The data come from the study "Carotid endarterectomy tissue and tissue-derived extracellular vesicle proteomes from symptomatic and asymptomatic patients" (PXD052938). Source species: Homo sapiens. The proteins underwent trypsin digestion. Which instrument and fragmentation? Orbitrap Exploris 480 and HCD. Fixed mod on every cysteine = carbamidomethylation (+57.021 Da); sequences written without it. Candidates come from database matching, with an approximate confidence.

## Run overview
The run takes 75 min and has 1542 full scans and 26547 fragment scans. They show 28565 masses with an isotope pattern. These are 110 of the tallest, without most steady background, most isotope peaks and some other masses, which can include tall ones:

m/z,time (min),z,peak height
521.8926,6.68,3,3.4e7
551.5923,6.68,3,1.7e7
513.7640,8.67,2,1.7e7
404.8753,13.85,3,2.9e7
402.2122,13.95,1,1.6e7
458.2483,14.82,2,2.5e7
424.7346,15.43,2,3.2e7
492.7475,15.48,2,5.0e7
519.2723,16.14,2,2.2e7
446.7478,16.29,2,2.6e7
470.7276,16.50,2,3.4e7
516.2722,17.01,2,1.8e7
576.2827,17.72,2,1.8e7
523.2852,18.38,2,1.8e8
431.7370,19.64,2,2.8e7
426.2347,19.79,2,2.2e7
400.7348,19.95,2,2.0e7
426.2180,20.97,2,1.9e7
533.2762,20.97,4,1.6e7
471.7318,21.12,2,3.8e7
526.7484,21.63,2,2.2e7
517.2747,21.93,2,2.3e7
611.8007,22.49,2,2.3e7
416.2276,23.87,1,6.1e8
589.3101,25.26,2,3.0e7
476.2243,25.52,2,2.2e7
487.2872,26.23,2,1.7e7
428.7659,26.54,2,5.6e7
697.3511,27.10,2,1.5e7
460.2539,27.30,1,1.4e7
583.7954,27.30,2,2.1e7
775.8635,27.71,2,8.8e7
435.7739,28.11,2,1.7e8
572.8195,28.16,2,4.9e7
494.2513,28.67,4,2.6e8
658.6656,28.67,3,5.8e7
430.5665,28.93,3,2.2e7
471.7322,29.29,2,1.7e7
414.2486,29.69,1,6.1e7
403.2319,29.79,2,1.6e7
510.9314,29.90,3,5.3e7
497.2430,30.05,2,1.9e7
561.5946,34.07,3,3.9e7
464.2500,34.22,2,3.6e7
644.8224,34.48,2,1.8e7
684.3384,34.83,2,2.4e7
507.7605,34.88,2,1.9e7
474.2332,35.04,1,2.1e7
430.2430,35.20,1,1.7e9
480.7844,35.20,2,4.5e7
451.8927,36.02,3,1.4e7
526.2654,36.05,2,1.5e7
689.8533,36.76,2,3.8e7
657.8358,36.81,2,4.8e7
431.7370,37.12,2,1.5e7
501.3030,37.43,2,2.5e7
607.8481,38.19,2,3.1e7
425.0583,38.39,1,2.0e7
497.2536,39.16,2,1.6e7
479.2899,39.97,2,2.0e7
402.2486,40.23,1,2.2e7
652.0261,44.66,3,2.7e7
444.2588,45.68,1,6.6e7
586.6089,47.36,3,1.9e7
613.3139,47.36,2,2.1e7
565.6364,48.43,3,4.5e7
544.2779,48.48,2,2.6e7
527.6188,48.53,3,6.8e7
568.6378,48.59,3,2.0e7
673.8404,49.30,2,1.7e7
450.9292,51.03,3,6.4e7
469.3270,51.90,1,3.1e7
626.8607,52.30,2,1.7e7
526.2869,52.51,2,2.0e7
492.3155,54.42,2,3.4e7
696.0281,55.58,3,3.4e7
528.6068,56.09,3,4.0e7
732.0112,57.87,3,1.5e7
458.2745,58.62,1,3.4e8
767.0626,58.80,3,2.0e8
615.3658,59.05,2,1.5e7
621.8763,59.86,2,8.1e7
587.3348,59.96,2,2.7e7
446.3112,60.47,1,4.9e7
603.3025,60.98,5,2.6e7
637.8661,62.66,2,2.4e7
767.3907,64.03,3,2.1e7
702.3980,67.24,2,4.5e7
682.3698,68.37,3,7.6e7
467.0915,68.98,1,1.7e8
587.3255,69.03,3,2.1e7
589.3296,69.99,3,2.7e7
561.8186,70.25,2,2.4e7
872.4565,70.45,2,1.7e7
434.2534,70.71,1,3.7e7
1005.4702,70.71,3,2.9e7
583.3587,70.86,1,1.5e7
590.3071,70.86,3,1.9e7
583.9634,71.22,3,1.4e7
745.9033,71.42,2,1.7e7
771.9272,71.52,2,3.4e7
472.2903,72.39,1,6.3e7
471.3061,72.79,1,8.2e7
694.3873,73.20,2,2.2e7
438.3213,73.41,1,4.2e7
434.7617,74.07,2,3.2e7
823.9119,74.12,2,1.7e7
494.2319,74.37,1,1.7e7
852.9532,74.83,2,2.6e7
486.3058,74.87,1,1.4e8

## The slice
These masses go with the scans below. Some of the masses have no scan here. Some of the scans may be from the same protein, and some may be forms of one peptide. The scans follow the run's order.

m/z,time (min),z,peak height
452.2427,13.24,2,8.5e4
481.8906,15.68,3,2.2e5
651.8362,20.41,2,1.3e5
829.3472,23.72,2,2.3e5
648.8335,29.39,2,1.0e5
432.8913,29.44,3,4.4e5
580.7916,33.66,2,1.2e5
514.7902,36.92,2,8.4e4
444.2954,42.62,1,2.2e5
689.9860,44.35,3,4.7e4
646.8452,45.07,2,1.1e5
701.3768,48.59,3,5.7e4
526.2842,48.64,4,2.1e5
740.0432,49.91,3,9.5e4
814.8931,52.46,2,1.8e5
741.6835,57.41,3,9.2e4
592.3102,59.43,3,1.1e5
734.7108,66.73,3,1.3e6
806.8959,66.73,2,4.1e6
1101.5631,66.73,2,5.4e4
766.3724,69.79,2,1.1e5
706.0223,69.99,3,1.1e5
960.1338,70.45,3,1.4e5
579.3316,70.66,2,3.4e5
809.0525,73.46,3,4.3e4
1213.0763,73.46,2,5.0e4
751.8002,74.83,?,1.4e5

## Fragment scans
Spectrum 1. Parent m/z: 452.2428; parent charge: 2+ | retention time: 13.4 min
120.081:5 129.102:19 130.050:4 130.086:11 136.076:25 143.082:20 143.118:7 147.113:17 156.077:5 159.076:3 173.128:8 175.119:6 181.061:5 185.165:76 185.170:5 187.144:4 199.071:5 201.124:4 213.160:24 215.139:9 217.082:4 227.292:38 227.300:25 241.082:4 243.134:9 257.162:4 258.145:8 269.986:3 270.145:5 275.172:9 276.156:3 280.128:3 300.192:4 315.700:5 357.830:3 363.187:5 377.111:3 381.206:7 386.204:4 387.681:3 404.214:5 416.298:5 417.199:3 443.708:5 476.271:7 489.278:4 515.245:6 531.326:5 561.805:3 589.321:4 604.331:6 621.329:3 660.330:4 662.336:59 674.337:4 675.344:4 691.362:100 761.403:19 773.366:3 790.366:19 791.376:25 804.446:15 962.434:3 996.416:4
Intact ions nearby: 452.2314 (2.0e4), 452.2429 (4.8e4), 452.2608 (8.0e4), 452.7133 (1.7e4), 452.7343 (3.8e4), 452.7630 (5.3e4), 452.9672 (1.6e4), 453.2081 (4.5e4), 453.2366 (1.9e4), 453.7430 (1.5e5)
Call: AAVGELSEK - 99%
From: CD209 antigen (CD209, Q9NNX6) (or a close relative)
Fragment assignments: 662.336 (y6); 143.082 (b2); 761.403 (y7); 129.102 (y1-H2O); 147.113 (y1); 130.086 (y1-NH3); 258.145 (y2-H2O); 381.206 (y7++); 476.271 (y4); 363.187 (y3); 276.156 (y2)

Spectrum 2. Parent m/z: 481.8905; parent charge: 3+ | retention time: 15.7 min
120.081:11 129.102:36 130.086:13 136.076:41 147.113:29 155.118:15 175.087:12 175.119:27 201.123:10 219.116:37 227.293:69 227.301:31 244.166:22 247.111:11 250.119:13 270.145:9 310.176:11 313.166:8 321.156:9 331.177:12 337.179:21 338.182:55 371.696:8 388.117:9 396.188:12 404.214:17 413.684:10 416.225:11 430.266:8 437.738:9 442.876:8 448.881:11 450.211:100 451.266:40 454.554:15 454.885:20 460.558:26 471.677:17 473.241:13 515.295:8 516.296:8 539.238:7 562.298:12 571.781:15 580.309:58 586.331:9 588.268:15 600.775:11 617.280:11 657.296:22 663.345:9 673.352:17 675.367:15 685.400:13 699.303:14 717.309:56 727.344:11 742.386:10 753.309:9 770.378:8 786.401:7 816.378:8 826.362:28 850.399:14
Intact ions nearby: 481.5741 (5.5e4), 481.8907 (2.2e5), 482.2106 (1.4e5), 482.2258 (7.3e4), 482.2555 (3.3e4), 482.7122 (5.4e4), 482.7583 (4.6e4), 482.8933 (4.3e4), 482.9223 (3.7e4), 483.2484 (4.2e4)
Call: KW[+15.9949]QEEM[+15.9949]ELYR - 75%; something unlisted - 25%
From: Apolipoprotein A-I (APOA1, P02647), if the peptide is right
Fragment assignments: 580.309 (y4); 338.182 (y2); 136.076 (imm(Y)); 451.266 (y3); 175.119 (y1); 460.558 (p-CH4SO+++); 699.303 (b5-H2O); 331.177 (b2); 562.298 (y4-H2O); 727.344 (y5); 321.156 (y2-NH3); 663.345 (y5-CH4SO); 313.166 (b2-H2O)

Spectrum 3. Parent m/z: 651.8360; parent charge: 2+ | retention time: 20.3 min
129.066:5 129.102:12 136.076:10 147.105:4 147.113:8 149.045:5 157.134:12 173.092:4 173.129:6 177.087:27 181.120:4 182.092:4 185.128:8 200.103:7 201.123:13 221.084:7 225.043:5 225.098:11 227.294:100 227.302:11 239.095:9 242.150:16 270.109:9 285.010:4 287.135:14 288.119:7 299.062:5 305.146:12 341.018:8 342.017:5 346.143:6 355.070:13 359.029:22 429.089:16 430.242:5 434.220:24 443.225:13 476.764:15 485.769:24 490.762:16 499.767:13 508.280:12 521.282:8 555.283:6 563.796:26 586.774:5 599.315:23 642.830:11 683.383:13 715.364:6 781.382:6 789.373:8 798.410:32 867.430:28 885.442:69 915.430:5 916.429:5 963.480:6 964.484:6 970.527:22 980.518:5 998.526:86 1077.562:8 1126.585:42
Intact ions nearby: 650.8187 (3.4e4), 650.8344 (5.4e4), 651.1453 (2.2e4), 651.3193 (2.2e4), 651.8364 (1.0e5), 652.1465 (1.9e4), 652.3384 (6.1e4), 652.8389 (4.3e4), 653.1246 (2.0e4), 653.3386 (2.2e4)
Call: VLRENADSLQAS - 99%
From: Apolipoprotein A-IV (APOA4, P06727)
Fragment assignments: 998.526 (b9); 885.442 (b8); 1126.585 (b10); 798.410 (b7); 867.430 (b8-H2O); 177.087 (y2); 563.796 (b10++); 434.220 (b8-H2O++); 599.315 (b11++); 970.527 (a9); 242.150 (int(LQ)); 490.762 (b9-H2O++); 287.135 (y3-H2O); 499.767 (b9++); 683.383 (b6); 443.225 (b8++); 201.123 (int(SL)); 305.146 (y3); 642.830 (p-H2O++); 288.119 (y3-NH3); 200.103 (int(QA)); 781.382 (b7-NH3); 555.283 (b10-NH3++); 173.129 (int(SL-CO)); 980.518 (b9-H2O)

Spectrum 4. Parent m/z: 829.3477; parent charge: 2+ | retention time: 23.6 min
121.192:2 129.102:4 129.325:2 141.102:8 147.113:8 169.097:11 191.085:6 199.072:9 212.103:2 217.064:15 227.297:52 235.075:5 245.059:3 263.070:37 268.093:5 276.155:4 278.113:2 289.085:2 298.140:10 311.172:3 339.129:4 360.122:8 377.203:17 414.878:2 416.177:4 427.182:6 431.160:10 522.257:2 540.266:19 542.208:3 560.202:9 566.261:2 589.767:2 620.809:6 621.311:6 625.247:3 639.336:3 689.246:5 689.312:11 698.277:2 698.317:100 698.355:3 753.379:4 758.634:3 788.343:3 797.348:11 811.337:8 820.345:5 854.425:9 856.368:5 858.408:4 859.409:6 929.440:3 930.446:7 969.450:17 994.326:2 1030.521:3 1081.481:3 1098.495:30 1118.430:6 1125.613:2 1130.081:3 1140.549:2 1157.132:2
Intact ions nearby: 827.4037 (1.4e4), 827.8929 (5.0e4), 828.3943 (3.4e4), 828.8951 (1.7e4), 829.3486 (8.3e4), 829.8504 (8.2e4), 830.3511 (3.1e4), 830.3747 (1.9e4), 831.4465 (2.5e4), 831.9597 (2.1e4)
Call: M[+15.9949]DPAEEDTNVYTEK - 99%
From: Syndecan-2 (SDC2, P34741)
Fragment assignments: 698.317 (y12++); 263.070 (b2); 1098.495 (y9); 540.266 (y4); 377.203 (y3); 969.450 (y8); 689.312 (y12-H2O++); 169.097 (int(PA)); 797.348 (p-CH4SO++); 298.140 (int(PAE)); 431.160 (b4); 560.202 (b5); 854.425 (y7); 199.072 (b2-CH4SO); 360.122 (b3); 147.113 (y1); 141.102 (int(PA-CO)); 1118.430 (b10); 427.182 (int(PAEE)); 820.345 (p-H2O++); 689.246 (b6); 235.075 (a2); 753.379 (y6); 276.155 (y2); 129.102 (y1-H2O); 639.336 (y5); 245.059 (b2-H2O); 542.208 (int(PAEED)); 625.247 (b6-CH4SO); 522.257 (y4-H2O)

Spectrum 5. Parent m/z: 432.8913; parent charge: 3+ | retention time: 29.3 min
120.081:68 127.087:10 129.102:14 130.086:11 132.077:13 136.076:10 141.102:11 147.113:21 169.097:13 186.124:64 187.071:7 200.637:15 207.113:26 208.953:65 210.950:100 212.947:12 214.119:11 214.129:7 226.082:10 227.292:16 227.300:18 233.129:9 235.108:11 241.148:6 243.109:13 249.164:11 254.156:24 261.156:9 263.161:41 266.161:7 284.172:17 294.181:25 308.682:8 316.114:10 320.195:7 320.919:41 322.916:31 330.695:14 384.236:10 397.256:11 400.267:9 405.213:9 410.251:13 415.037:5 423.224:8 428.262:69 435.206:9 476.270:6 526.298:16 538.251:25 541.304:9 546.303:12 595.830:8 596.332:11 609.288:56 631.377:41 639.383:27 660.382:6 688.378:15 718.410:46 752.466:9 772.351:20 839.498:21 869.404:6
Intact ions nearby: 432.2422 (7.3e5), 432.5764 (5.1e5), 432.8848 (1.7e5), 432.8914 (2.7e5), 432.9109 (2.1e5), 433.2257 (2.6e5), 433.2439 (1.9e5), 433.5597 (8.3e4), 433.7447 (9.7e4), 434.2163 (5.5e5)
Call: GRLTPYADEFK - 99%
From: Apolipoprotein A-IV (APOA4, P06727)
Fragment assignments: 428.262 (b4); 120.081 (imm(F)); 609.288 (y5); 263.161 (b5++); 538.251 (y4); 294.181 (y2); 254.156 (b5-H2O++); 147.113 (y1); 772.351 (y6); 688.378 (b6); 129.102 (y1-H2O); 410.251 (b4-H2O); 130.086 (y1-NH3); 136.076 (imm(Y)); 316.114 (int(ADE)); 435.206 (y7++); 400.267 (a4); 405.213 (y3-H2O); 423.224 (y3); 214.129 (b2); 869.404 (y7); 660.382 (a6)

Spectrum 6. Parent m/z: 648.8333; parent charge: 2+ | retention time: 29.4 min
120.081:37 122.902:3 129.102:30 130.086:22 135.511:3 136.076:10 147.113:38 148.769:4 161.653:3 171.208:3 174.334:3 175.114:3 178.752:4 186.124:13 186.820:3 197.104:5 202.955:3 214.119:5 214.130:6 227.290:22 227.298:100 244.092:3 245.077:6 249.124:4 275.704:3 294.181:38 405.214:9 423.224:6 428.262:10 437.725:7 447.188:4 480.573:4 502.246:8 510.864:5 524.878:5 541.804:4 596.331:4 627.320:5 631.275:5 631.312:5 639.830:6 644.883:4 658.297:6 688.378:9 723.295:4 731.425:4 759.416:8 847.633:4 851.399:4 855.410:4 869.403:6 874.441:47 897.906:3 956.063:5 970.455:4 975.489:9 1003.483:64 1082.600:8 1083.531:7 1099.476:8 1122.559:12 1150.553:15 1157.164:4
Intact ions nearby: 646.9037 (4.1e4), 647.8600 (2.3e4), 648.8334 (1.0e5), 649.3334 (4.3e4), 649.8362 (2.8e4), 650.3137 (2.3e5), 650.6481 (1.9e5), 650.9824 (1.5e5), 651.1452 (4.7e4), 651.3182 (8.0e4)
Same neutral mass as scan 5, at another charge and at about the same time. The peaks in common include that scan's b2, b4, b6, y1, y2, y3 and y7.
Call: GRLTPYADEFK - 99%
From: Apolipoprotein A-IV (APOA4, P06727)
Fragment assignments: 1003.483 (b9); 874.441 (b8); 294.181 (y2); 147.113 (y1); 120.081 (imm(F)); 129.102 (y1-H2O); 130.086 (y1-NH3); 1150.553 (b10); 1122.559 (a10); 136.076 (imm(Y)); 428.262 (b4); 975.489 (a9); 688.378 (b6); 405.214 (y3-H2O); 502.246 (b9++); 759.416 (b7); 1083.531 (y9); 437.725 (b8++); 869.403 (y7); 214.130 (b2); 423.224 (y3); 639.830 (p-H2O++); 245.077 (int(DE)); 197.104 (b2-NH3); 970.455 (y8); 447.188 (int(PYAD)); 851.399 (y7-H2O); 731.425 (a7); 723.295 (int(PYADEF))

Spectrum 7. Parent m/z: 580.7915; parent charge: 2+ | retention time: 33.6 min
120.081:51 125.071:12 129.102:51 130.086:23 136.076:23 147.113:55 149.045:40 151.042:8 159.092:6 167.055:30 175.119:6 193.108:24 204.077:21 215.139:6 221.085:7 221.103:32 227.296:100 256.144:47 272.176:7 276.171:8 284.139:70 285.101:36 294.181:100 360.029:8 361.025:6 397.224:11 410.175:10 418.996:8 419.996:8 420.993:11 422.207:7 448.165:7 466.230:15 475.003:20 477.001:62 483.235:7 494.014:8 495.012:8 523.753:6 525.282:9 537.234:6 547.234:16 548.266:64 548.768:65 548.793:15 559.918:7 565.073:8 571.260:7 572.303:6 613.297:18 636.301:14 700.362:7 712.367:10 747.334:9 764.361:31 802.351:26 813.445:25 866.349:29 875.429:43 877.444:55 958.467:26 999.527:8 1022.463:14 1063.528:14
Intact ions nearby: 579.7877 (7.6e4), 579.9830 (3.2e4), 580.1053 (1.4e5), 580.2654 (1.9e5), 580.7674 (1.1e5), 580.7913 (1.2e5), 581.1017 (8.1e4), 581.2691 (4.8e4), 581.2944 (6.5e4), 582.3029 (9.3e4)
Call: PWIQVDM[+15.9949]QK - 99%
From: Coagulation factor V (F5, P12259)
Fragment assignments: 284.139 (b2); 877.444 (y7); 147.113 (y1); 129.102 (y1-H2O); 256.144 (a2); 764.361 (y6); 813.445 (y7-CH4SO); 130.086 (y1-NH3); 548.793 (p-CH4SO++); 636.301 (y5); 1063.528 (y8); 397.224 (b3); 525.282 (b4); 747.334 (y6-NH3); 999.527 (y8-CH4SO); 700.362 (y6-CH4SO); 422.207 (y3); 572.303 (y5-CH4SO); 537.234 (y4); 159.092 (imm(W)); 523.753 (y8-NH3++)

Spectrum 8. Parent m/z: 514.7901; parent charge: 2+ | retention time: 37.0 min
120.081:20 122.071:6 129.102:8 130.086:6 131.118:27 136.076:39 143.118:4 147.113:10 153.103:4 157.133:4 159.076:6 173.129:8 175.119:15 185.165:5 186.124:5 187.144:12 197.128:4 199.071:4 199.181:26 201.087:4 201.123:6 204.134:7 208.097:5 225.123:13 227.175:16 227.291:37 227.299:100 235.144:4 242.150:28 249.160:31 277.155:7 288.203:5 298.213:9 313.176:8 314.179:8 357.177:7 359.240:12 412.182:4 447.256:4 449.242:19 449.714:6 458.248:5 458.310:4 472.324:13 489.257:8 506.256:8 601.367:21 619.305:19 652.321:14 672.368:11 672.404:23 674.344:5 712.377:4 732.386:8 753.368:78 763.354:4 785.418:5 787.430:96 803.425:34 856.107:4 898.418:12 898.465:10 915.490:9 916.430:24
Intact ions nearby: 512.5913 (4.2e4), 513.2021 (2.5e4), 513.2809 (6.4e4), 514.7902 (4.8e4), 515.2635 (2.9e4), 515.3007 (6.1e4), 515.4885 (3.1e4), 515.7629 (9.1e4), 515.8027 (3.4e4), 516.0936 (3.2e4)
Call: LQDAEIARL - 99%
From: Protein S100-A6 (S100A6, P06703)
Fragment assignments: 787.430 (y7); 242.150 (b2); 672.404 (y6); 601.367 (y5); 449.242 (b8++); 472.324 (y4); 225.123 (b2-NH3); 359.240 (y3); 898.465 (y8-NH3); 915.490 (y8); 357.177 (b3); 288.203 (y2); 458.248 (y8++)

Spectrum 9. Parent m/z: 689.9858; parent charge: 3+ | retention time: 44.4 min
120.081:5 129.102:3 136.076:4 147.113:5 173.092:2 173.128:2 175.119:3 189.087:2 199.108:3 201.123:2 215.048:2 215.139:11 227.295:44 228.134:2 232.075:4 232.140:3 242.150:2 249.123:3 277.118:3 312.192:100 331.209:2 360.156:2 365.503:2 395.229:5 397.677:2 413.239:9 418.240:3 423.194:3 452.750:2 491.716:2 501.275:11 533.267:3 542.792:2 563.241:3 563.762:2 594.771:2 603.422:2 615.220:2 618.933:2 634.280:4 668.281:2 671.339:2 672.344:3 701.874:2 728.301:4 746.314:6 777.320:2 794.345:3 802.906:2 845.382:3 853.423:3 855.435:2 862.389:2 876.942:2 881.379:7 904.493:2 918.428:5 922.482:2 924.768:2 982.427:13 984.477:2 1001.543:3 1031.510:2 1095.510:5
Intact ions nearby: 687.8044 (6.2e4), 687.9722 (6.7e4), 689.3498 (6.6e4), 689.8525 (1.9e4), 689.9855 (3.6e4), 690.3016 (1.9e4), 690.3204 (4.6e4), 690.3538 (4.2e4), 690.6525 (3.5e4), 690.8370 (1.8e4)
Call: ACNDATLVQITSNM[+15.9949]DSVGR - 99%
From: Guanine nucleotide-binding protein subunit beta-4 (GNB4, Q9HAV0)
Fragment assignments: 982.427 (y9); 881.379 (y8); 746.314 (b7); 1095.510 (y10); 918.428 (y9-CH4SO); 232.075 (b2); 728.301 (b7-H2O); 418.240 (y4); 175.119 (y1); 232.140 (y2); 845.382 (b8); 533.267 (y5); 794.345 (y7); 397.677 (y7++); 491.716 (y9++); 1031.510 (y10-CH4SO); 777.320 (y7-NH3); 331.209 (y3); 615.220 (b6-H2O)

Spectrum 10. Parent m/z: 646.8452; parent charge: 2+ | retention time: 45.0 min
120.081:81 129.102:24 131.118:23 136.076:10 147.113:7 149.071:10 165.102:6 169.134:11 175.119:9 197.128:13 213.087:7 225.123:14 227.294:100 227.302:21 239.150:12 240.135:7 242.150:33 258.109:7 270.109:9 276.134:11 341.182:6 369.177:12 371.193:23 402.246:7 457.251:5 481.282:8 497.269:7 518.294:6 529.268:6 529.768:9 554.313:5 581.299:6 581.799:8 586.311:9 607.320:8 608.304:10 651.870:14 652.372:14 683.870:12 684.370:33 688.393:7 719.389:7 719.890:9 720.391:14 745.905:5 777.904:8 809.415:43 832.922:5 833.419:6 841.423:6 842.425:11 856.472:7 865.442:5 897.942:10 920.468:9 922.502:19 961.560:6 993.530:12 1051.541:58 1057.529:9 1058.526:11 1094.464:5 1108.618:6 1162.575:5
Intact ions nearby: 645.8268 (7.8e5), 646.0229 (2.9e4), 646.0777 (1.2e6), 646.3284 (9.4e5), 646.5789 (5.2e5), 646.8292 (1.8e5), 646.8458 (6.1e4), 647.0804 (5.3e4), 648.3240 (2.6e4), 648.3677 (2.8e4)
Call: LQEIYQELTR - 99%
From: CD209 antigen (CD209, Q9NNX6) (or a close relative)
Fragment assignments: 1051.541 (y8); 809.415 (y6); 242.150 (b2); 371.193 (b3); 922.502 (y7); 225.123 (b2-NH3); 136.076 (imm(Y)); 175.119 (y1); 581.799 (y9-H2O++ M+1); 581.299 (y9-H2O++); 518.294 (y4); 1162.575 (y9-NH3)

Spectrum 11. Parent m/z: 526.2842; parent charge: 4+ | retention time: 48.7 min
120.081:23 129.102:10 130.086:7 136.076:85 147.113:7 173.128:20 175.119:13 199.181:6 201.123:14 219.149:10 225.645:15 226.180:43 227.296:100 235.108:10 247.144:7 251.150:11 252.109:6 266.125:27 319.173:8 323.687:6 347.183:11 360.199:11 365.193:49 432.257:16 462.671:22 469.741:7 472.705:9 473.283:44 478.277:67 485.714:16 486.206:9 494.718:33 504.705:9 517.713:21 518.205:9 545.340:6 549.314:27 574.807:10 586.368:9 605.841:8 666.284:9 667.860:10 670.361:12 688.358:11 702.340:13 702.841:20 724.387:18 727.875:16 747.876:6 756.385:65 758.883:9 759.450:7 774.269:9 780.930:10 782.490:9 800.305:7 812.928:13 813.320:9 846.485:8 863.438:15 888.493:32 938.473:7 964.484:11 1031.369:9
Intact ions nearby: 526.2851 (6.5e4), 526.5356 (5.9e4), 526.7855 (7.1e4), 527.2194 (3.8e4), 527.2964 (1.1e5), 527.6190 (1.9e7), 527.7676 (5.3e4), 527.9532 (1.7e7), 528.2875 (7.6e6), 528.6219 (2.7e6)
Call: HQVIIGDENHLM[+15.9949]LIINAR - 99%
From: Integrin alpha-8 (ITGA8, P53708)
Fragment assignments: 478.277 (b4); 756.385 (y13++); 365.193 (b3); 473.283 (y4); 266.125 (b2); 702.841 (b12++ M+1); 724.387 (y13-CH4SO++); 727.875 (y12++); 702.340 (b12++); 175.119 (y1); 812.928 (y14++); 670.361 (y11++); 347.183 (b3-H2O); 360.199 (y3); 780.930 (y14-CH4SO++); 586.368 (y5); 758.883 (b13++); 782.490 (y7-CH4SO); 846.485 (y7); 605.841 (y10++); 747.876 (y13-NH3++)

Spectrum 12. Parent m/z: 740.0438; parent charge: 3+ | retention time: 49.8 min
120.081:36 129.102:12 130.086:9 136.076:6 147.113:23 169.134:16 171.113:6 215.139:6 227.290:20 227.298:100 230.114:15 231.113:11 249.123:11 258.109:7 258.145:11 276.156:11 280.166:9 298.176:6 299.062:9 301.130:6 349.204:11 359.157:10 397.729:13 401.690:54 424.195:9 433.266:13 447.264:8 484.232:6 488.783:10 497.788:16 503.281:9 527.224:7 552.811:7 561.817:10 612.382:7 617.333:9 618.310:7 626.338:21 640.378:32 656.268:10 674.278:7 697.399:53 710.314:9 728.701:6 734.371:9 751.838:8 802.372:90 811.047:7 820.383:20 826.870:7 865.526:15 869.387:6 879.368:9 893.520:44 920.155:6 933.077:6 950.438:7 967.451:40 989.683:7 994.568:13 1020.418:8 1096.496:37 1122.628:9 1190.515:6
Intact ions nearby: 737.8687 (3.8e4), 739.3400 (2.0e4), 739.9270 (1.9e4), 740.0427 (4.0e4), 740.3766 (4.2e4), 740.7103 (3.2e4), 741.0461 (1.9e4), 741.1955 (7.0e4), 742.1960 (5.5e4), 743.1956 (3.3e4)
Call: LREQLGPVTQEFW[+15.9949]DNLEK - 90%
From: Apolipoprotein A-I (APOA1, P02647)
Fragment assignments: 802.372 (y6-H2O); 401.690 (y6-H2O++); 697.399 (b6); 893.520 (b8); 967.451 (y7); 1096.496 (y8); 120.081 (imm(F)); 640.378 (b5); 147.113 (y1); 626.338 (b11++); 820.383 (y6); 497.788 (b9++); 865.526 (a8); 230.114 (int(TQ)); 994.568 (b9); 397.729 (b7++); 129.102 (y1-H2O); 349.204 (b6++); 258.145 (y2-H2O); 276.156 (y2); 359.157 (int(TQE)); 488.783 (b9-H2O++); 561.817 (b10++); 617.333 (b11-H2O++); 1122.628 (b10); 734.371 (p-NH3+++); 503.281 (y4); 280.166 (int(PVT-H2O)); 130.086 (y1-NH3); 447.264 (b8++); 618.310 (y5); 258.109 (int(EQ)); 612.382 (a5); 552.811 (b10-H2O++); 171.113 (int(LG)); 298.176 (int(PVT)); 484.232 (y7++)

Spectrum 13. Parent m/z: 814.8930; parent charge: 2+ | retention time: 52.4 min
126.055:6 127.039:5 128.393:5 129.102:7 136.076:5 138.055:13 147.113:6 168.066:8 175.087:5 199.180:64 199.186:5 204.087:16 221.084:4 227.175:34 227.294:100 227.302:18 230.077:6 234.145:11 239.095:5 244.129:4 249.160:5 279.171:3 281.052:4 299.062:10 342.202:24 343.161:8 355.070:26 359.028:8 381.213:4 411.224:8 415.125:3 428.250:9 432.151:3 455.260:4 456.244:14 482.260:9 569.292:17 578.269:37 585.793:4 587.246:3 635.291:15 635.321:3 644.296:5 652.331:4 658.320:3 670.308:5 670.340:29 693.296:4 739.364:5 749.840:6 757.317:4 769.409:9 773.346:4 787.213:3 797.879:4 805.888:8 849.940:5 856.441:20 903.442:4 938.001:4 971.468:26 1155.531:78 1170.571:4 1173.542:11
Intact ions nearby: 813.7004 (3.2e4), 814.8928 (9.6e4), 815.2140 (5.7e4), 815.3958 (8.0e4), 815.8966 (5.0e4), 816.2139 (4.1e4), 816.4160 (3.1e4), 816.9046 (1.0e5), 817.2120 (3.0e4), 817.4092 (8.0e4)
Call: LLDNW[+15.9949]DSVTSTFSK - 90%
From: Apolipoprotein A-I (APOA1, P02647)
Fragment assignments: 1155.531 (y10-H2O); 199.180 (a2); 578.269 (y10-H2O++); 227.175 (b2); 670.340 (y6); 971.468 (y9); 342.202 (b3); 856.441 (y8); 569.292 (y5); 635.291 (y11-H2O++); 456.244 (b4); 234.145 (y2); 1173.542 (y10); 482.260 (y4); 769.409 (y7); 428.250 (a4); 343.161 (int(LDN)); 805.888 (p-H2O++); 129.102 (y1-H2O); 749.840 (y13-NH3++); 230.077 (int(DN)); 147.113 (y1); 644.296 (y11++); 381.213 (y3); 773.346 (b6); 652.331 (y6-H2O); 693.296 (y12-NH3++); 432.151 (int(DNW[+15.9949])); 658.320 (b5)

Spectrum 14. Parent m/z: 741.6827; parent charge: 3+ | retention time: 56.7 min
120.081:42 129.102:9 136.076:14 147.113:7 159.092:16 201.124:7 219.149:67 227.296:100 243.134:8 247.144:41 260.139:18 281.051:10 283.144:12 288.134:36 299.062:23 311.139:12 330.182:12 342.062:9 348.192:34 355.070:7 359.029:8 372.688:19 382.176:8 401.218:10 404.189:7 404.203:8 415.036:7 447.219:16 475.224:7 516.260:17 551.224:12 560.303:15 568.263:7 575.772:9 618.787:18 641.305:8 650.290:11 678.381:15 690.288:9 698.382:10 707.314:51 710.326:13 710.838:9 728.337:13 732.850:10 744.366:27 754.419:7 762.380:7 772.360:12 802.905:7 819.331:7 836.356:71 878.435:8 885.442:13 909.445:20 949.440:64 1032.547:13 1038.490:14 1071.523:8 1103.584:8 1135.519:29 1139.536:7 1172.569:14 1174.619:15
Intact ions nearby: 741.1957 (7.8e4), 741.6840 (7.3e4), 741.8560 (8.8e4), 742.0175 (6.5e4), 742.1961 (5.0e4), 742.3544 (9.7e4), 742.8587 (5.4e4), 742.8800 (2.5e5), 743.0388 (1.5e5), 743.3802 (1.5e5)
Call: EGFGHLSPTGTTEFW[+15.9949]LGNEK - 40%; something unlisted - 60%
From: Fibrinogen gamma chain (FGG, P02679), if the peptide is right
Fragment assignments: 120.081 (imm(F)); 744.366 (y6-H2O); 909.445 (y7); 372.688 (y6-H2O++); 447.219 (y4); 159.092 (imm(W)); 560.303 (y5); 1038.490 (y8); 728.337 (b7); 710.326 (b7-H2O); 129.102 (y1-H2O); 641.305 (b6); 147.113 (y1); 404.189 (b8-H2O++); 762.380 (y6); 1139.536 (y9)

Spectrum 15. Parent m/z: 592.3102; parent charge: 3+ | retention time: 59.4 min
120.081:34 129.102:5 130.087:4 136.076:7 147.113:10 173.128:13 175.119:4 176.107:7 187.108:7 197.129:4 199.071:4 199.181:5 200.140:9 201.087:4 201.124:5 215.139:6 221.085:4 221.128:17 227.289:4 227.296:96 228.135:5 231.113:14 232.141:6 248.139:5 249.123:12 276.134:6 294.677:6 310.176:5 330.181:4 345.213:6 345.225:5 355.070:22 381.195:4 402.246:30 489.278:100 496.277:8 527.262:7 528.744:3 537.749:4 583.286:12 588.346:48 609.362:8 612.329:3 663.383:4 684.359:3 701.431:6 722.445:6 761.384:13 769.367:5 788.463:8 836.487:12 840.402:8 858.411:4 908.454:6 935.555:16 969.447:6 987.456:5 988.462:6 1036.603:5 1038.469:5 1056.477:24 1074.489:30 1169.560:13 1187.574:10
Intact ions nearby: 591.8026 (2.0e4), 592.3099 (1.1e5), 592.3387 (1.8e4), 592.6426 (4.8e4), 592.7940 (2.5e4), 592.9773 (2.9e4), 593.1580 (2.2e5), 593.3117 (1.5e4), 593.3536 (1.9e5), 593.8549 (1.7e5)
Call: ELFHPYAESLVSGIGR - 99%
From: Apolipoprotein A-V (APOA5, Q6Q788)
Fragment assignments: 489.278 (y5); 588.346 (y6); 120.081 (imm(F)); 1074.489 (b9); 402.246 (y4); 1056.477 (b9-H2O); 1169.560 (b10-H2O); 173.128 (int(SL-CO)); 1187.574 (b10); 788.463 (y8); 840.402 (b7-H2O); 527.262 (b4); 136.076 (imm(Y)); 187.108 (int(VS)); 215.139 (a2); 232.141 (y2); 969.447 (b8-H2O); 701.431 (y7); 294.677 (y6++); 988.462 (b8 M+1); 201.124 (int(SL)); 228.135 (int(GIG)); 345.225 (y3); 769.367 (b6-H2O); 987.456 (b8); 201.087 (int(AE)); 858.411 (b7); 175.119 (y1); 537.749 (b9++); 684.359 (y13-H2O++); 528.744 (b9-H2O++)
Likely co-fragmented peptide: FTVNIISVYK [z=2] - 147.113 (y1); 249.123 (b2); 310.176 (y2); 496.277 (y4); 609.362 (y5); 722.445 (y6); 836.487 (y7); 935.555 (y8); 1036.603 (y9)

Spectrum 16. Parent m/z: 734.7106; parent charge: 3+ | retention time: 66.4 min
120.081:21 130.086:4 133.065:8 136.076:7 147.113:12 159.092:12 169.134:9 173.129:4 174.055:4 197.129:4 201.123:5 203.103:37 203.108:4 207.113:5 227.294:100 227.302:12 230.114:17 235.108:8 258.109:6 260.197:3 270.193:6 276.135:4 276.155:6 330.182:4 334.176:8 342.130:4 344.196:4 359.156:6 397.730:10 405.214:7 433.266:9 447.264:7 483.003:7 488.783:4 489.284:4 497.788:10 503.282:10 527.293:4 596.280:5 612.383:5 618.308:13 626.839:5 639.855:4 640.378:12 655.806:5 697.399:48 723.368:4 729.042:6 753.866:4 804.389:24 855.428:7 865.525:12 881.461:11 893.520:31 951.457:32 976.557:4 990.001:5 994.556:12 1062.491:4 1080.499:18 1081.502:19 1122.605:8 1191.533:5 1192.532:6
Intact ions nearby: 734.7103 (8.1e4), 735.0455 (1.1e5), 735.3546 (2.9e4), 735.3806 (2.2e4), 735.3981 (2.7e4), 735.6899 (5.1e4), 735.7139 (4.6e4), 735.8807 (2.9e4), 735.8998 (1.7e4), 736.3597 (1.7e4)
Against scan 12, this peptide measures about 16.00 Da lighter. Shared peaks include scan 12's b7++, b8, b8++, b9++, y1, y2, y4 and y5. Shifted by that mass: that scan's y6 to 804.389, y7 to 951.457, y8 to 1080.499.
Call: LREQLGPVTQEFWDNLEK - 99%
From: Apolipoprotein A-I (APOA1, P02647)
Fragment assignments: 697.399 (b6); 951.457 (y7); 893.520 (b8); 804.389 (y6); 120.081 (imm(F)); 1081.502 (y8 M+1); 1080.499 (y8); 230.114 (int(TQ)); 618.308 (y5); 159.092 (imm(W)); 865.525 (a8); 147.113 (y1); 640.378 (b5); 397.730 (b7++); 503.282 (y4); 497.788 (b9++); 169.134 (int(PV-CO)); 447.264 (b8++); 258.109 (int(EQ)); 1192.532 (y9-NH3 M+1); 359.156 (int(TQE)); 729.042 (p-NH3+++); 276.155 (y2); 270.193 (b2); 1191.533 (y9-NH3); 612.383 (a5); 201.123 (int(VT)); 527.293 (b4); 976.557 (b9-H2O); 197.129 (int(PV)); 489.284 (b9-H2O++ M+1); 1062.491 (y8-H2O); 130.086 (y1-NH3); 173.129 (int(VT-CO)); 488.783 (b9-H2O++)

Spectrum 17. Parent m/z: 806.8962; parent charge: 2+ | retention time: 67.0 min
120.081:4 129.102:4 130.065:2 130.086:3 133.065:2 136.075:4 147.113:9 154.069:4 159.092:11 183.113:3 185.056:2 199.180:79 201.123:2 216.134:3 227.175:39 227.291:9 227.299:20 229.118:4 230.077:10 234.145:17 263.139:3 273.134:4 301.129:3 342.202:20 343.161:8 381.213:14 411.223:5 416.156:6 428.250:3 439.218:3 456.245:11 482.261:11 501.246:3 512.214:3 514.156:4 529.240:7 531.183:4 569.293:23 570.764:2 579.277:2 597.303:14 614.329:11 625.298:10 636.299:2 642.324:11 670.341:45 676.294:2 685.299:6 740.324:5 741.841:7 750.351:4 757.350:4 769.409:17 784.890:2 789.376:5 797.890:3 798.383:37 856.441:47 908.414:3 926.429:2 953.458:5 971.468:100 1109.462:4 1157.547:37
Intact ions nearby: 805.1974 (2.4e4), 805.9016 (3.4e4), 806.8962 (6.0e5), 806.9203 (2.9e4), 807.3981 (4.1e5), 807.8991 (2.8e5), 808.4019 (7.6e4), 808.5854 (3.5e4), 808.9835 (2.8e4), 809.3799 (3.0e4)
Relative to scan 13, this peptide measures about 15.99 Da lighter. The peaks in common include that scan's y2, y3, y4, y5, y6, y7, y8 and y9. Moved by the same mass, divided by the ion's charge: that scan's b5 to 642.324, b6 to 757.350, y10 to 1157.547, y11++ to 636.299.
Call: LLDNWDSVTSTFSK - 99%
From: Apolipoprotein A-I (APOA1, P02647)
Fragment assignments: 971.468 (y9); 199.180 (a2); 856.441 (y8); 670.341 (y6); 227.175 (b2); 1157.547 (y10); 798.383 (p-NH3++); 569.293 (y5); 342.202 (b3); 234.145 (y2); 769.409 (y7); 381.213 (y3); 159.092 (imm(W)); 614.329 (a5); 642.324 (b5); 482.261 (y4); 456.245 (b4); 625.298 (b5-NH3); 230.077 (int(DN)); 147.113 (y1); 343.161 (int(LDN)); 529.240 (int(LDNW)); 741.841 (y13-NH3++); 416.156 (int(DNW)); 685.299 (y12-NH3++); 953.458 (y9-H2O); 740.324 (b6-NH3); 757.350 (b6); 129.102 (y1-H2O); 120.081 (imm(F)); 229.118 (int(LD)); 750.351 (y13++); 273.134 (int(NW-CO)); 531.183 (int(DNWD)); 183.113 (int(VT-H2O)); 301.129 (int(NW)); 428.250 (a4); 797.890 (p-H2O++); 216.134 (y2-H2O); 130.086 (y1-NH3); 439.218 (b4-NH3); 570.764 (y10-NH3++); 579.277 (y10++); 926.429 (b8-NH3); 201.123 (int(VT)); 636.299 (y11++)

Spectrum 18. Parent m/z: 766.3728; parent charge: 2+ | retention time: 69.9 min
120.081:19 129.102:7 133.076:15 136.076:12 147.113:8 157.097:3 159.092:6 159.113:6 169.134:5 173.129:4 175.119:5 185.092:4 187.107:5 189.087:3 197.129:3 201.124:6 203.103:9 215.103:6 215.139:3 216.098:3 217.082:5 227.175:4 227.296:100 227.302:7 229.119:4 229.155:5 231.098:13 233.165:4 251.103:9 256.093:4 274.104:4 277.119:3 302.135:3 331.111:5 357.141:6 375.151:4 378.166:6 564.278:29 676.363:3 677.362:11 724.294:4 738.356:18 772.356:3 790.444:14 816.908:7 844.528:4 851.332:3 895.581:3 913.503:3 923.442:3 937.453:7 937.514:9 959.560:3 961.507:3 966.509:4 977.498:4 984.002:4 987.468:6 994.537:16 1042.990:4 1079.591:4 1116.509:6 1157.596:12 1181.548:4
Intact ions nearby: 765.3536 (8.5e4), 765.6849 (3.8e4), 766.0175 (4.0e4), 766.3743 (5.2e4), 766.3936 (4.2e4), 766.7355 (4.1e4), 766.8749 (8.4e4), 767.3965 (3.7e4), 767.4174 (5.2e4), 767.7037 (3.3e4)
Call: DTGTYGFLLPERY - 99%
From: Carboxypeptidase B2 (CPB2, Q96IY4)
Fragment assignments: 564.278 (y4); 120.081 (imm(F)); 994.537 (y8); 790.444 (y6); 136.076 (imm(Y)); 1157.596 (y9); 677.362 (y5); 937.514 (y7); 357.141 (b4-H2O); 217.082 (b2); 256.093 (b3-H2O); 375.151 (b4); 274.104 (b3); 724.294 (b7-H2O); 189.087 (a2)

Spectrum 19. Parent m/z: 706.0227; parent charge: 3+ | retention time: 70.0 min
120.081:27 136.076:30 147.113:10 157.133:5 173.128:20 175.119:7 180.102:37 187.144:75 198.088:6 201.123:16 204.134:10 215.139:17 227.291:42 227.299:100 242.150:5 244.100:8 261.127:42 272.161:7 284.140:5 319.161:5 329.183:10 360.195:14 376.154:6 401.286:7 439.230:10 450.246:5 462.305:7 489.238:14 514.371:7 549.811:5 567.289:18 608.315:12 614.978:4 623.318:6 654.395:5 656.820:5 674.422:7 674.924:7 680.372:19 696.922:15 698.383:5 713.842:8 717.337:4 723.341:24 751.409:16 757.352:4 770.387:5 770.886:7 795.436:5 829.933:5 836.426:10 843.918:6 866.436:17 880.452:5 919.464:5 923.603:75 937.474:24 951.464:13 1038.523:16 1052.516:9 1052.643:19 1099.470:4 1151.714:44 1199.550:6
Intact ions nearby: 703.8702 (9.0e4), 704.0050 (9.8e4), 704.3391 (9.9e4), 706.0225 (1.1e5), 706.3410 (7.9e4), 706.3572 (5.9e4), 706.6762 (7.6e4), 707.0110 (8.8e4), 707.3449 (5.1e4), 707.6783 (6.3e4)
Call: TLGSAFLNIM[+15.9949]WPHEIAN[+0.9840]GK - 98%
From: Integrin alpha-7 (ITGA7, Q13683)
Fragment assignments: 187.144 (a2); 120.081 (imm(F)); 215.139 (b2); 866.436 (y8); 951.464 (y17++); 204.134 (y2); 329.183 (int(LGSA)); 147.113 (y1); 1052.516 (y9); 713.842 (y12++); 272.161 (b3); 770.886 (y13++ M+1); 843.918 (y14++); 1199.550 (y10); 319.161 (y3); 770.387 (y13++); 656.820 (y11++); 919.464 (y17-CH4SO++)

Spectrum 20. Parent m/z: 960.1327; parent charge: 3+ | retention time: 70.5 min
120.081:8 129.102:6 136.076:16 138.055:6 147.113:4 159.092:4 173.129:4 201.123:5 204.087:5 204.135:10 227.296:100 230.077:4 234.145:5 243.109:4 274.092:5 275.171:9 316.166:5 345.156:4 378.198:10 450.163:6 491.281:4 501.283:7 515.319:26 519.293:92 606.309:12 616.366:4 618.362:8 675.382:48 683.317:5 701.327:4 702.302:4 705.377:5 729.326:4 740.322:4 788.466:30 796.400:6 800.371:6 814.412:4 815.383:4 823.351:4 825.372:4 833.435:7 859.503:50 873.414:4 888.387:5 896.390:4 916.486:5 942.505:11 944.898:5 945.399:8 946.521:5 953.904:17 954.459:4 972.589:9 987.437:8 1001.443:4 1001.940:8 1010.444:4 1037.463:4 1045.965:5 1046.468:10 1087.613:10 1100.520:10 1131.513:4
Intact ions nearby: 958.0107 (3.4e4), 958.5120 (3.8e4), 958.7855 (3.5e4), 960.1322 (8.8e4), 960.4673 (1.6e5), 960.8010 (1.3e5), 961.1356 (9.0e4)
Call: FGSAMAHLGDLNQDGYNDIAIGVPFAGK - 99%
From: Integrin alpha-8 (ITGA8, P53708)
Fragment assignments: 519.293 (y5); 859.503 (y9); 675.382 (y7); 788.466 (y8); 953.904 (b18++); 136.076 (imm(Y)); 1046.468 (b20++ M+1); 1100.520 (b11); 1087.613 (y11); 204.135 (y2); 275.171 (y3); 972.589 (y10); 945.399 (b18-NH3++); 1001.940 (b19-NH3++); 120.081 (imm(F)); 987.437 (b10); 618.362 (y6); 129.102 (y1-H2O); 450.163 (int(DGYN)); 316.166 (int(PFA)); 1045.965 (b20++); 944.898 (b18-H2O++); 702.302 (b7); 815.383 (b8); 954.459 (p-NH3+++); 729.326 (b14++); 230.077 (int(ND)); 896.390 (b17++); 1001.443 (b19-H2O++); 147.113 (y1); 243.109 (int(NQ)); 1010.444 (b19++); 345.156 (b4-H2O)

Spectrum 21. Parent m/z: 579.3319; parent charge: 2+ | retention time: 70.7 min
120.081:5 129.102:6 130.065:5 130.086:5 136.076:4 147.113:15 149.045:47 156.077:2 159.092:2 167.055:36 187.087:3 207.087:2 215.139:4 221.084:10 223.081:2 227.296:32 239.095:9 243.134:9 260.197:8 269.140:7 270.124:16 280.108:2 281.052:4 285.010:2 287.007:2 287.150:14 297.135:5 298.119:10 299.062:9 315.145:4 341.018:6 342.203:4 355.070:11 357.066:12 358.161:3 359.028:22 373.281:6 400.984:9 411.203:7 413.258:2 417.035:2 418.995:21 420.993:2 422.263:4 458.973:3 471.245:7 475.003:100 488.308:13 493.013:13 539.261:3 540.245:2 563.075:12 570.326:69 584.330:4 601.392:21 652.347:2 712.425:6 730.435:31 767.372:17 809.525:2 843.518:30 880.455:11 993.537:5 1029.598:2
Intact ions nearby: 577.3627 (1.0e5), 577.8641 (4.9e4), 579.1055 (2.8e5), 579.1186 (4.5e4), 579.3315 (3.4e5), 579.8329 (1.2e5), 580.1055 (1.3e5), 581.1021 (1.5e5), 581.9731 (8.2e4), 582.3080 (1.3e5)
Call: QWLEIDLLK - 99%
From: Coagulation factor V (F5, P12259)
Fragment assignments: 570.326 (p-H2O++); 730.435 (y6); 843.518 (y7); 601.392 (y5); 767.372 (b6-H2O); 147.113 (y1); 287.150 (a2); 488.308 (y4); 880.455 (b7-H2O); 298.119 (b2-NH3); 260.197 (y2); 411.203 (b3-NH3); 471.245 (int(LEID)); 712.425 (y6-H2O); 129.102 (y1-H2O); 373.281 (y3); 297.135 (b2-H2O); 130.086 (y1-NH3); 993.537 (b8-H2O); 342.203 (int(IDL)); 422.263 (y7++); 315.145 (b2); 358.161 (int(EID)); 539.261 (b4-H2O); 540.245 (b4-NH3); 159.092 (imm(W)); 1029.598 (y8); 413.258 (y7-H2O++); 652.347 (b5-H2O)

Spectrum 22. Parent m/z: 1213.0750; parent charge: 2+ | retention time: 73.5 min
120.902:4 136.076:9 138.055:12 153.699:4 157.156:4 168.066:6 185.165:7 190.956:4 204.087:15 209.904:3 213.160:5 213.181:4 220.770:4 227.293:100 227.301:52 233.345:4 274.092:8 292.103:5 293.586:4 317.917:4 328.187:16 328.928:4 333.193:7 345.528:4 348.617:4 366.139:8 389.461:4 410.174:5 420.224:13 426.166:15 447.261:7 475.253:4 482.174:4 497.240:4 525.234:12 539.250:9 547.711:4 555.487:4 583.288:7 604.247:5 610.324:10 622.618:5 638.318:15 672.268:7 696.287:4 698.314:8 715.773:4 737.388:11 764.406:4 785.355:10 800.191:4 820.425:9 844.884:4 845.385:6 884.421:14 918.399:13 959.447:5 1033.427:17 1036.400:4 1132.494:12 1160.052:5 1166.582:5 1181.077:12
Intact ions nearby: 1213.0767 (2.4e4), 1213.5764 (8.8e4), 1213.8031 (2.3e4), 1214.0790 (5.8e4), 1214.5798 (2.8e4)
Call: LVDFYVM[+15.9949]PVVNVDGYDYSWK - 99%
From: Carboxypeptidase B2 (CPB2, Q96IY4)
Fragment assignments: 1033.427 (y8); 328.187 (b3); 638.318 (b5); 426.166 (int(DFY)); 884.421 (b7); 420.224 (y3); 918.399 (y7); 1181.077 (p-CH4SO++); 1132.494 (y9); 525.234 (int(VDFY)); 737.388 (b6); 610.324 (a5); 820.425 (b7-CH4SO); 136.076 (imm(Y)); 698.314 (y5); 447.261 (a4); 185.165 (a2); 333.193 (y2); 583.288 (y4); 845.385 (y14++ M+1); 213.160 (b2); 410.174 (int(YVM[+15.9949])); 844.884 (y14++); 475.253 (b4)

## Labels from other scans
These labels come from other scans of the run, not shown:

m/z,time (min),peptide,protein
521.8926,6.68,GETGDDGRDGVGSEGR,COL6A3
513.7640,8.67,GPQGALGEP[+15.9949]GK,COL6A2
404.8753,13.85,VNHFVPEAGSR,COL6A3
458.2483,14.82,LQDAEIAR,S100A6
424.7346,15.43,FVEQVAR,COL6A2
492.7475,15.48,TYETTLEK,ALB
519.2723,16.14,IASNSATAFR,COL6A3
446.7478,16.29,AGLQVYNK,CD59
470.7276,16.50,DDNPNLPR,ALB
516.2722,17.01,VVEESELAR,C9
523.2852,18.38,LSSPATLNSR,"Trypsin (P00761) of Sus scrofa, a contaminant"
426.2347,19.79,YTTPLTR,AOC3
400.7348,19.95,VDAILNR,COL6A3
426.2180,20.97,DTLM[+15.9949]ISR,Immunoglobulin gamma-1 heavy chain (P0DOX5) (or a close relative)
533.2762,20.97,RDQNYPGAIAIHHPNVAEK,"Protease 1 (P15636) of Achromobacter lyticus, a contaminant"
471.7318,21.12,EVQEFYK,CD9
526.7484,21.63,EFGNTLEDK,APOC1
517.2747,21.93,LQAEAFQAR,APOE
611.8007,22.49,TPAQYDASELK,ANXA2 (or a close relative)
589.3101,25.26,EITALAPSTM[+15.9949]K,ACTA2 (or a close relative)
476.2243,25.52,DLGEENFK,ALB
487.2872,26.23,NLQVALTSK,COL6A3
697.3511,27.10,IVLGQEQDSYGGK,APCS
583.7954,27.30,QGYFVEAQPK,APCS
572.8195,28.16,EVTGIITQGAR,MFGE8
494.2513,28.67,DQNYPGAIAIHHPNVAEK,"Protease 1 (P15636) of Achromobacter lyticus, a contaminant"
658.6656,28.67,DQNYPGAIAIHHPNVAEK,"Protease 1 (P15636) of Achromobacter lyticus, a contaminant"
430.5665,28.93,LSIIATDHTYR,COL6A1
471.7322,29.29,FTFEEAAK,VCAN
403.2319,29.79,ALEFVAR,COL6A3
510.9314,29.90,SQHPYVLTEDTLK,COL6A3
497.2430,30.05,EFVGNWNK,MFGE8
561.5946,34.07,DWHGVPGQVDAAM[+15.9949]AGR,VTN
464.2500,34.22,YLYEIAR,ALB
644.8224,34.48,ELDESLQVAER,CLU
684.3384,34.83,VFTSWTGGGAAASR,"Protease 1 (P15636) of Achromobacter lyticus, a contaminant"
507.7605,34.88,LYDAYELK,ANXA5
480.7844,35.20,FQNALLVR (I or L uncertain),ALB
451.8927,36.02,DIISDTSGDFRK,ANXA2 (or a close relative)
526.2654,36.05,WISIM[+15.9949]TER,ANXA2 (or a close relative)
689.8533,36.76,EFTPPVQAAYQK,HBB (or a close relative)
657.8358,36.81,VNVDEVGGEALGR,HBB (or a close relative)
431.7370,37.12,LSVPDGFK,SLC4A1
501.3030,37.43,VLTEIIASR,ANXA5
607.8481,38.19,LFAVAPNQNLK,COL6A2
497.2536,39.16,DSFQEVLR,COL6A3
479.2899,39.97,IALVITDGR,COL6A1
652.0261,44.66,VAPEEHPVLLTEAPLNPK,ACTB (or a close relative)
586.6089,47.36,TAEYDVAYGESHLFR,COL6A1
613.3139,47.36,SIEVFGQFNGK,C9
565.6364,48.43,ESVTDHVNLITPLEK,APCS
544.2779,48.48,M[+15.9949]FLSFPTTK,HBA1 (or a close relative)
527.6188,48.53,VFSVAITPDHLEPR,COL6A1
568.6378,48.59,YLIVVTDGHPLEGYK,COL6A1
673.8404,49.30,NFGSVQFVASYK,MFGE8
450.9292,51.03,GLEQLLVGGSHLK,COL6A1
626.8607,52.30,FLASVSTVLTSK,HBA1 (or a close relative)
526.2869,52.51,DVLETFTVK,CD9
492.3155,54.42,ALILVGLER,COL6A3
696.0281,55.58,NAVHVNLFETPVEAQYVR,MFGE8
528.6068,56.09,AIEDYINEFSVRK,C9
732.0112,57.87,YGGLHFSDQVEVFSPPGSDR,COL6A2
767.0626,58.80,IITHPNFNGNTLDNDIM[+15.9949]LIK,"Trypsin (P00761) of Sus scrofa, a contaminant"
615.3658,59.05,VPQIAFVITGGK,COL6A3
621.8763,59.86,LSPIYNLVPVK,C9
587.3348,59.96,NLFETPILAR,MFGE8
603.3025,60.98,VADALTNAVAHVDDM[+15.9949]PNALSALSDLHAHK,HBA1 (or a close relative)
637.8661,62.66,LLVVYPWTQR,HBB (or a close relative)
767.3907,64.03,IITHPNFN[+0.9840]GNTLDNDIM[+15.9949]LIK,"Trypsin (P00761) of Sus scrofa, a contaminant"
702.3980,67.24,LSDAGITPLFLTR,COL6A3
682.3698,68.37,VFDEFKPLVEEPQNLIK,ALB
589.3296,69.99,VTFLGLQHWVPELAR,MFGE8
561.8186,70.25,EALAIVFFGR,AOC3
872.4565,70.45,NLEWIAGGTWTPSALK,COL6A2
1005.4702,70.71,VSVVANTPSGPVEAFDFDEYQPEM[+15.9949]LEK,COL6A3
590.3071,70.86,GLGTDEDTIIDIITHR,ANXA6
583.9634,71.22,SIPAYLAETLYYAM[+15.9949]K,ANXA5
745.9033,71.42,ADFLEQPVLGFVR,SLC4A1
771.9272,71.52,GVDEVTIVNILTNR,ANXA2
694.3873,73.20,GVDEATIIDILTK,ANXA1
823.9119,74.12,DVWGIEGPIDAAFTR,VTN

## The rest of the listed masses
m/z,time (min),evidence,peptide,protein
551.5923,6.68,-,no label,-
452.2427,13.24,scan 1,AAVGELSEK,CD209 (or a close relative)
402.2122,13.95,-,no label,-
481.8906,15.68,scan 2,KW[+15.9949]QEEM[+15.9949]ELYR (uncertain),"APOA1, if the peptide is right"
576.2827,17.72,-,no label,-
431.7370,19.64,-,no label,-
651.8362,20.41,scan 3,VLRENADSLQAS,APOA4
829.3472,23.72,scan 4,M[+15.9949]DPAEEDTNVYTEK,SDC2
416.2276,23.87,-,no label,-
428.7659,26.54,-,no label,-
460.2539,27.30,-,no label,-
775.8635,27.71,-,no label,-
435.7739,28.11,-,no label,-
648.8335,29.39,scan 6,GRLTPYADEFK,APOA4
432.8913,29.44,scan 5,GRLTPYADEFK,APOA4
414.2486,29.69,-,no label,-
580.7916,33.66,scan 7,PWIQVDM[+15.9949]QK,F5
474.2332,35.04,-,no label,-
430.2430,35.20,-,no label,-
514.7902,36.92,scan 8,LQDAEIARL,S100A6
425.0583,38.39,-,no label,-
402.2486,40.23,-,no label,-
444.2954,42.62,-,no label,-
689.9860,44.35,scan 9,ACNDATLVQITSNM[+15.9949]DSVGR,GNB4
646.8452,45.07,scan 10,LQEIYQELTR,CD209 (or a close relative)
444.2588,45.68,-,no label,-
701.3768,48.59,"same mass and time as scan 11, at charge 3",HQVIIGDENHLM[+15.9949]LIINAR,ITGA8
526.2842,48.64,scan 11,HQVIIGDENHLM[+15.9949]LIINAR,ITGA8
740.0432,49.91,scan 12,LREQLGPVTQEFW[+15.9949]DNLEK,APOA1
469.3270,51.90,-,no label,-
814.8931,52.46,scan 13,LLDNW[+15.9949]DSVTSTFSK,APOA1
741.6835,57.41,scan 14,EGFGHLSPTGTTEFW[+15.9949]LGNEK (only a guess),"FGG, if the peptide is right"
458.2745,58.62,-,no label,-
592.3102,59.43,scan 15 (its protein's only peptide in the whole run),ELFHPYAESLVSGIGR,APOA5 (rests on one peptide)
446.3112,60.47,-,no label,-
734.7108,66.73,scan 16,LREQLGPVTQEFWDNLEK,APOA1
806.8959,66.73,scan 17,LLDNWDSVTSTFSK,APOA1
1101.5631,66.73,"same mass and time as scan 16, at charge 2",LREQLGPVTQEFWDNLEK,APOA1
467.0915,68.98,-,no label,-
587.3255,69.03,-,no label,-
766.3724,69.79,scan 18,DTGTYGFLLPERY,CPB2
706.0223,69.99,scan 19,TLGSAFLNIM[+15.9949]WPHEIAN[+0.9840]GK,ITGA7
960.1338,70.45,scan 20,FGSAMAHLGDLNQDGYNDIAIGVPFAGK,ITGA8
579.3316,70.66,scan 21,QWLEIDLLK,F5
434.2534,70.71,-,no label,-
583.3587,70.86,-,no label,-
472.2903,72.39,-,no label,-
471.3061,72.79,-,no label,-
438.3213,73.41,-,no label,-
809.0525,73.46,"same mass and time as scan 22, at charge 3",LVDFYVM[+15.9949]PVVNVDGYDYSWK,CPB2
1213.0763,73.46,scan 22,LVDFYVM[+15.9949]PVVNVDGYDYSWK,CPB2
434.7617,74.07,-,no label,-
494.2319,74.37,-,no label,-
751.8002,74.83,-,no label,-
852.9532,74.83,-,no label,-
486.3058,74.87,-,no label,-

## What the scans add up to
- Scans 1 and 10: 2 peptides of CD209 antigen (CD209, Q9NNX6). These scans cover residues 86-94 and 120-129 of its 404 residues. Each could also come from a close relative.
- Scans 3, 5 and 6: 2 peptides of Apolipoprotein A-IV (APOA4, P06727). These scans cover residues 167-178 and 199-209 of its 396 residues.
- Scans 7 and 21: 2 peptides of Coagulation factor V (F5, P12259). These scans cover residues 1961-1969 and 2121-2129 of its 2224 residues.
- Scans 11 and 20: 2 peptides of Integrin alpha-8 (ITGA8, P53708). These scans cover residues 386-413 and 660-677 of its 1063 residues.
- Scans 12, 13, 16 and 17: 2 peptides of Apolipoprotein A-I (APOA1, P02647). These scans cover residues 70-101 of its 267 residues. Scan 2 may belong here too.
- Scans 18 and 22: 2 peptides of Carboxypeptidase B2 (CPB2, Q96IY4). These scans cover residues 214-233 and 388-400 of its 423 residues.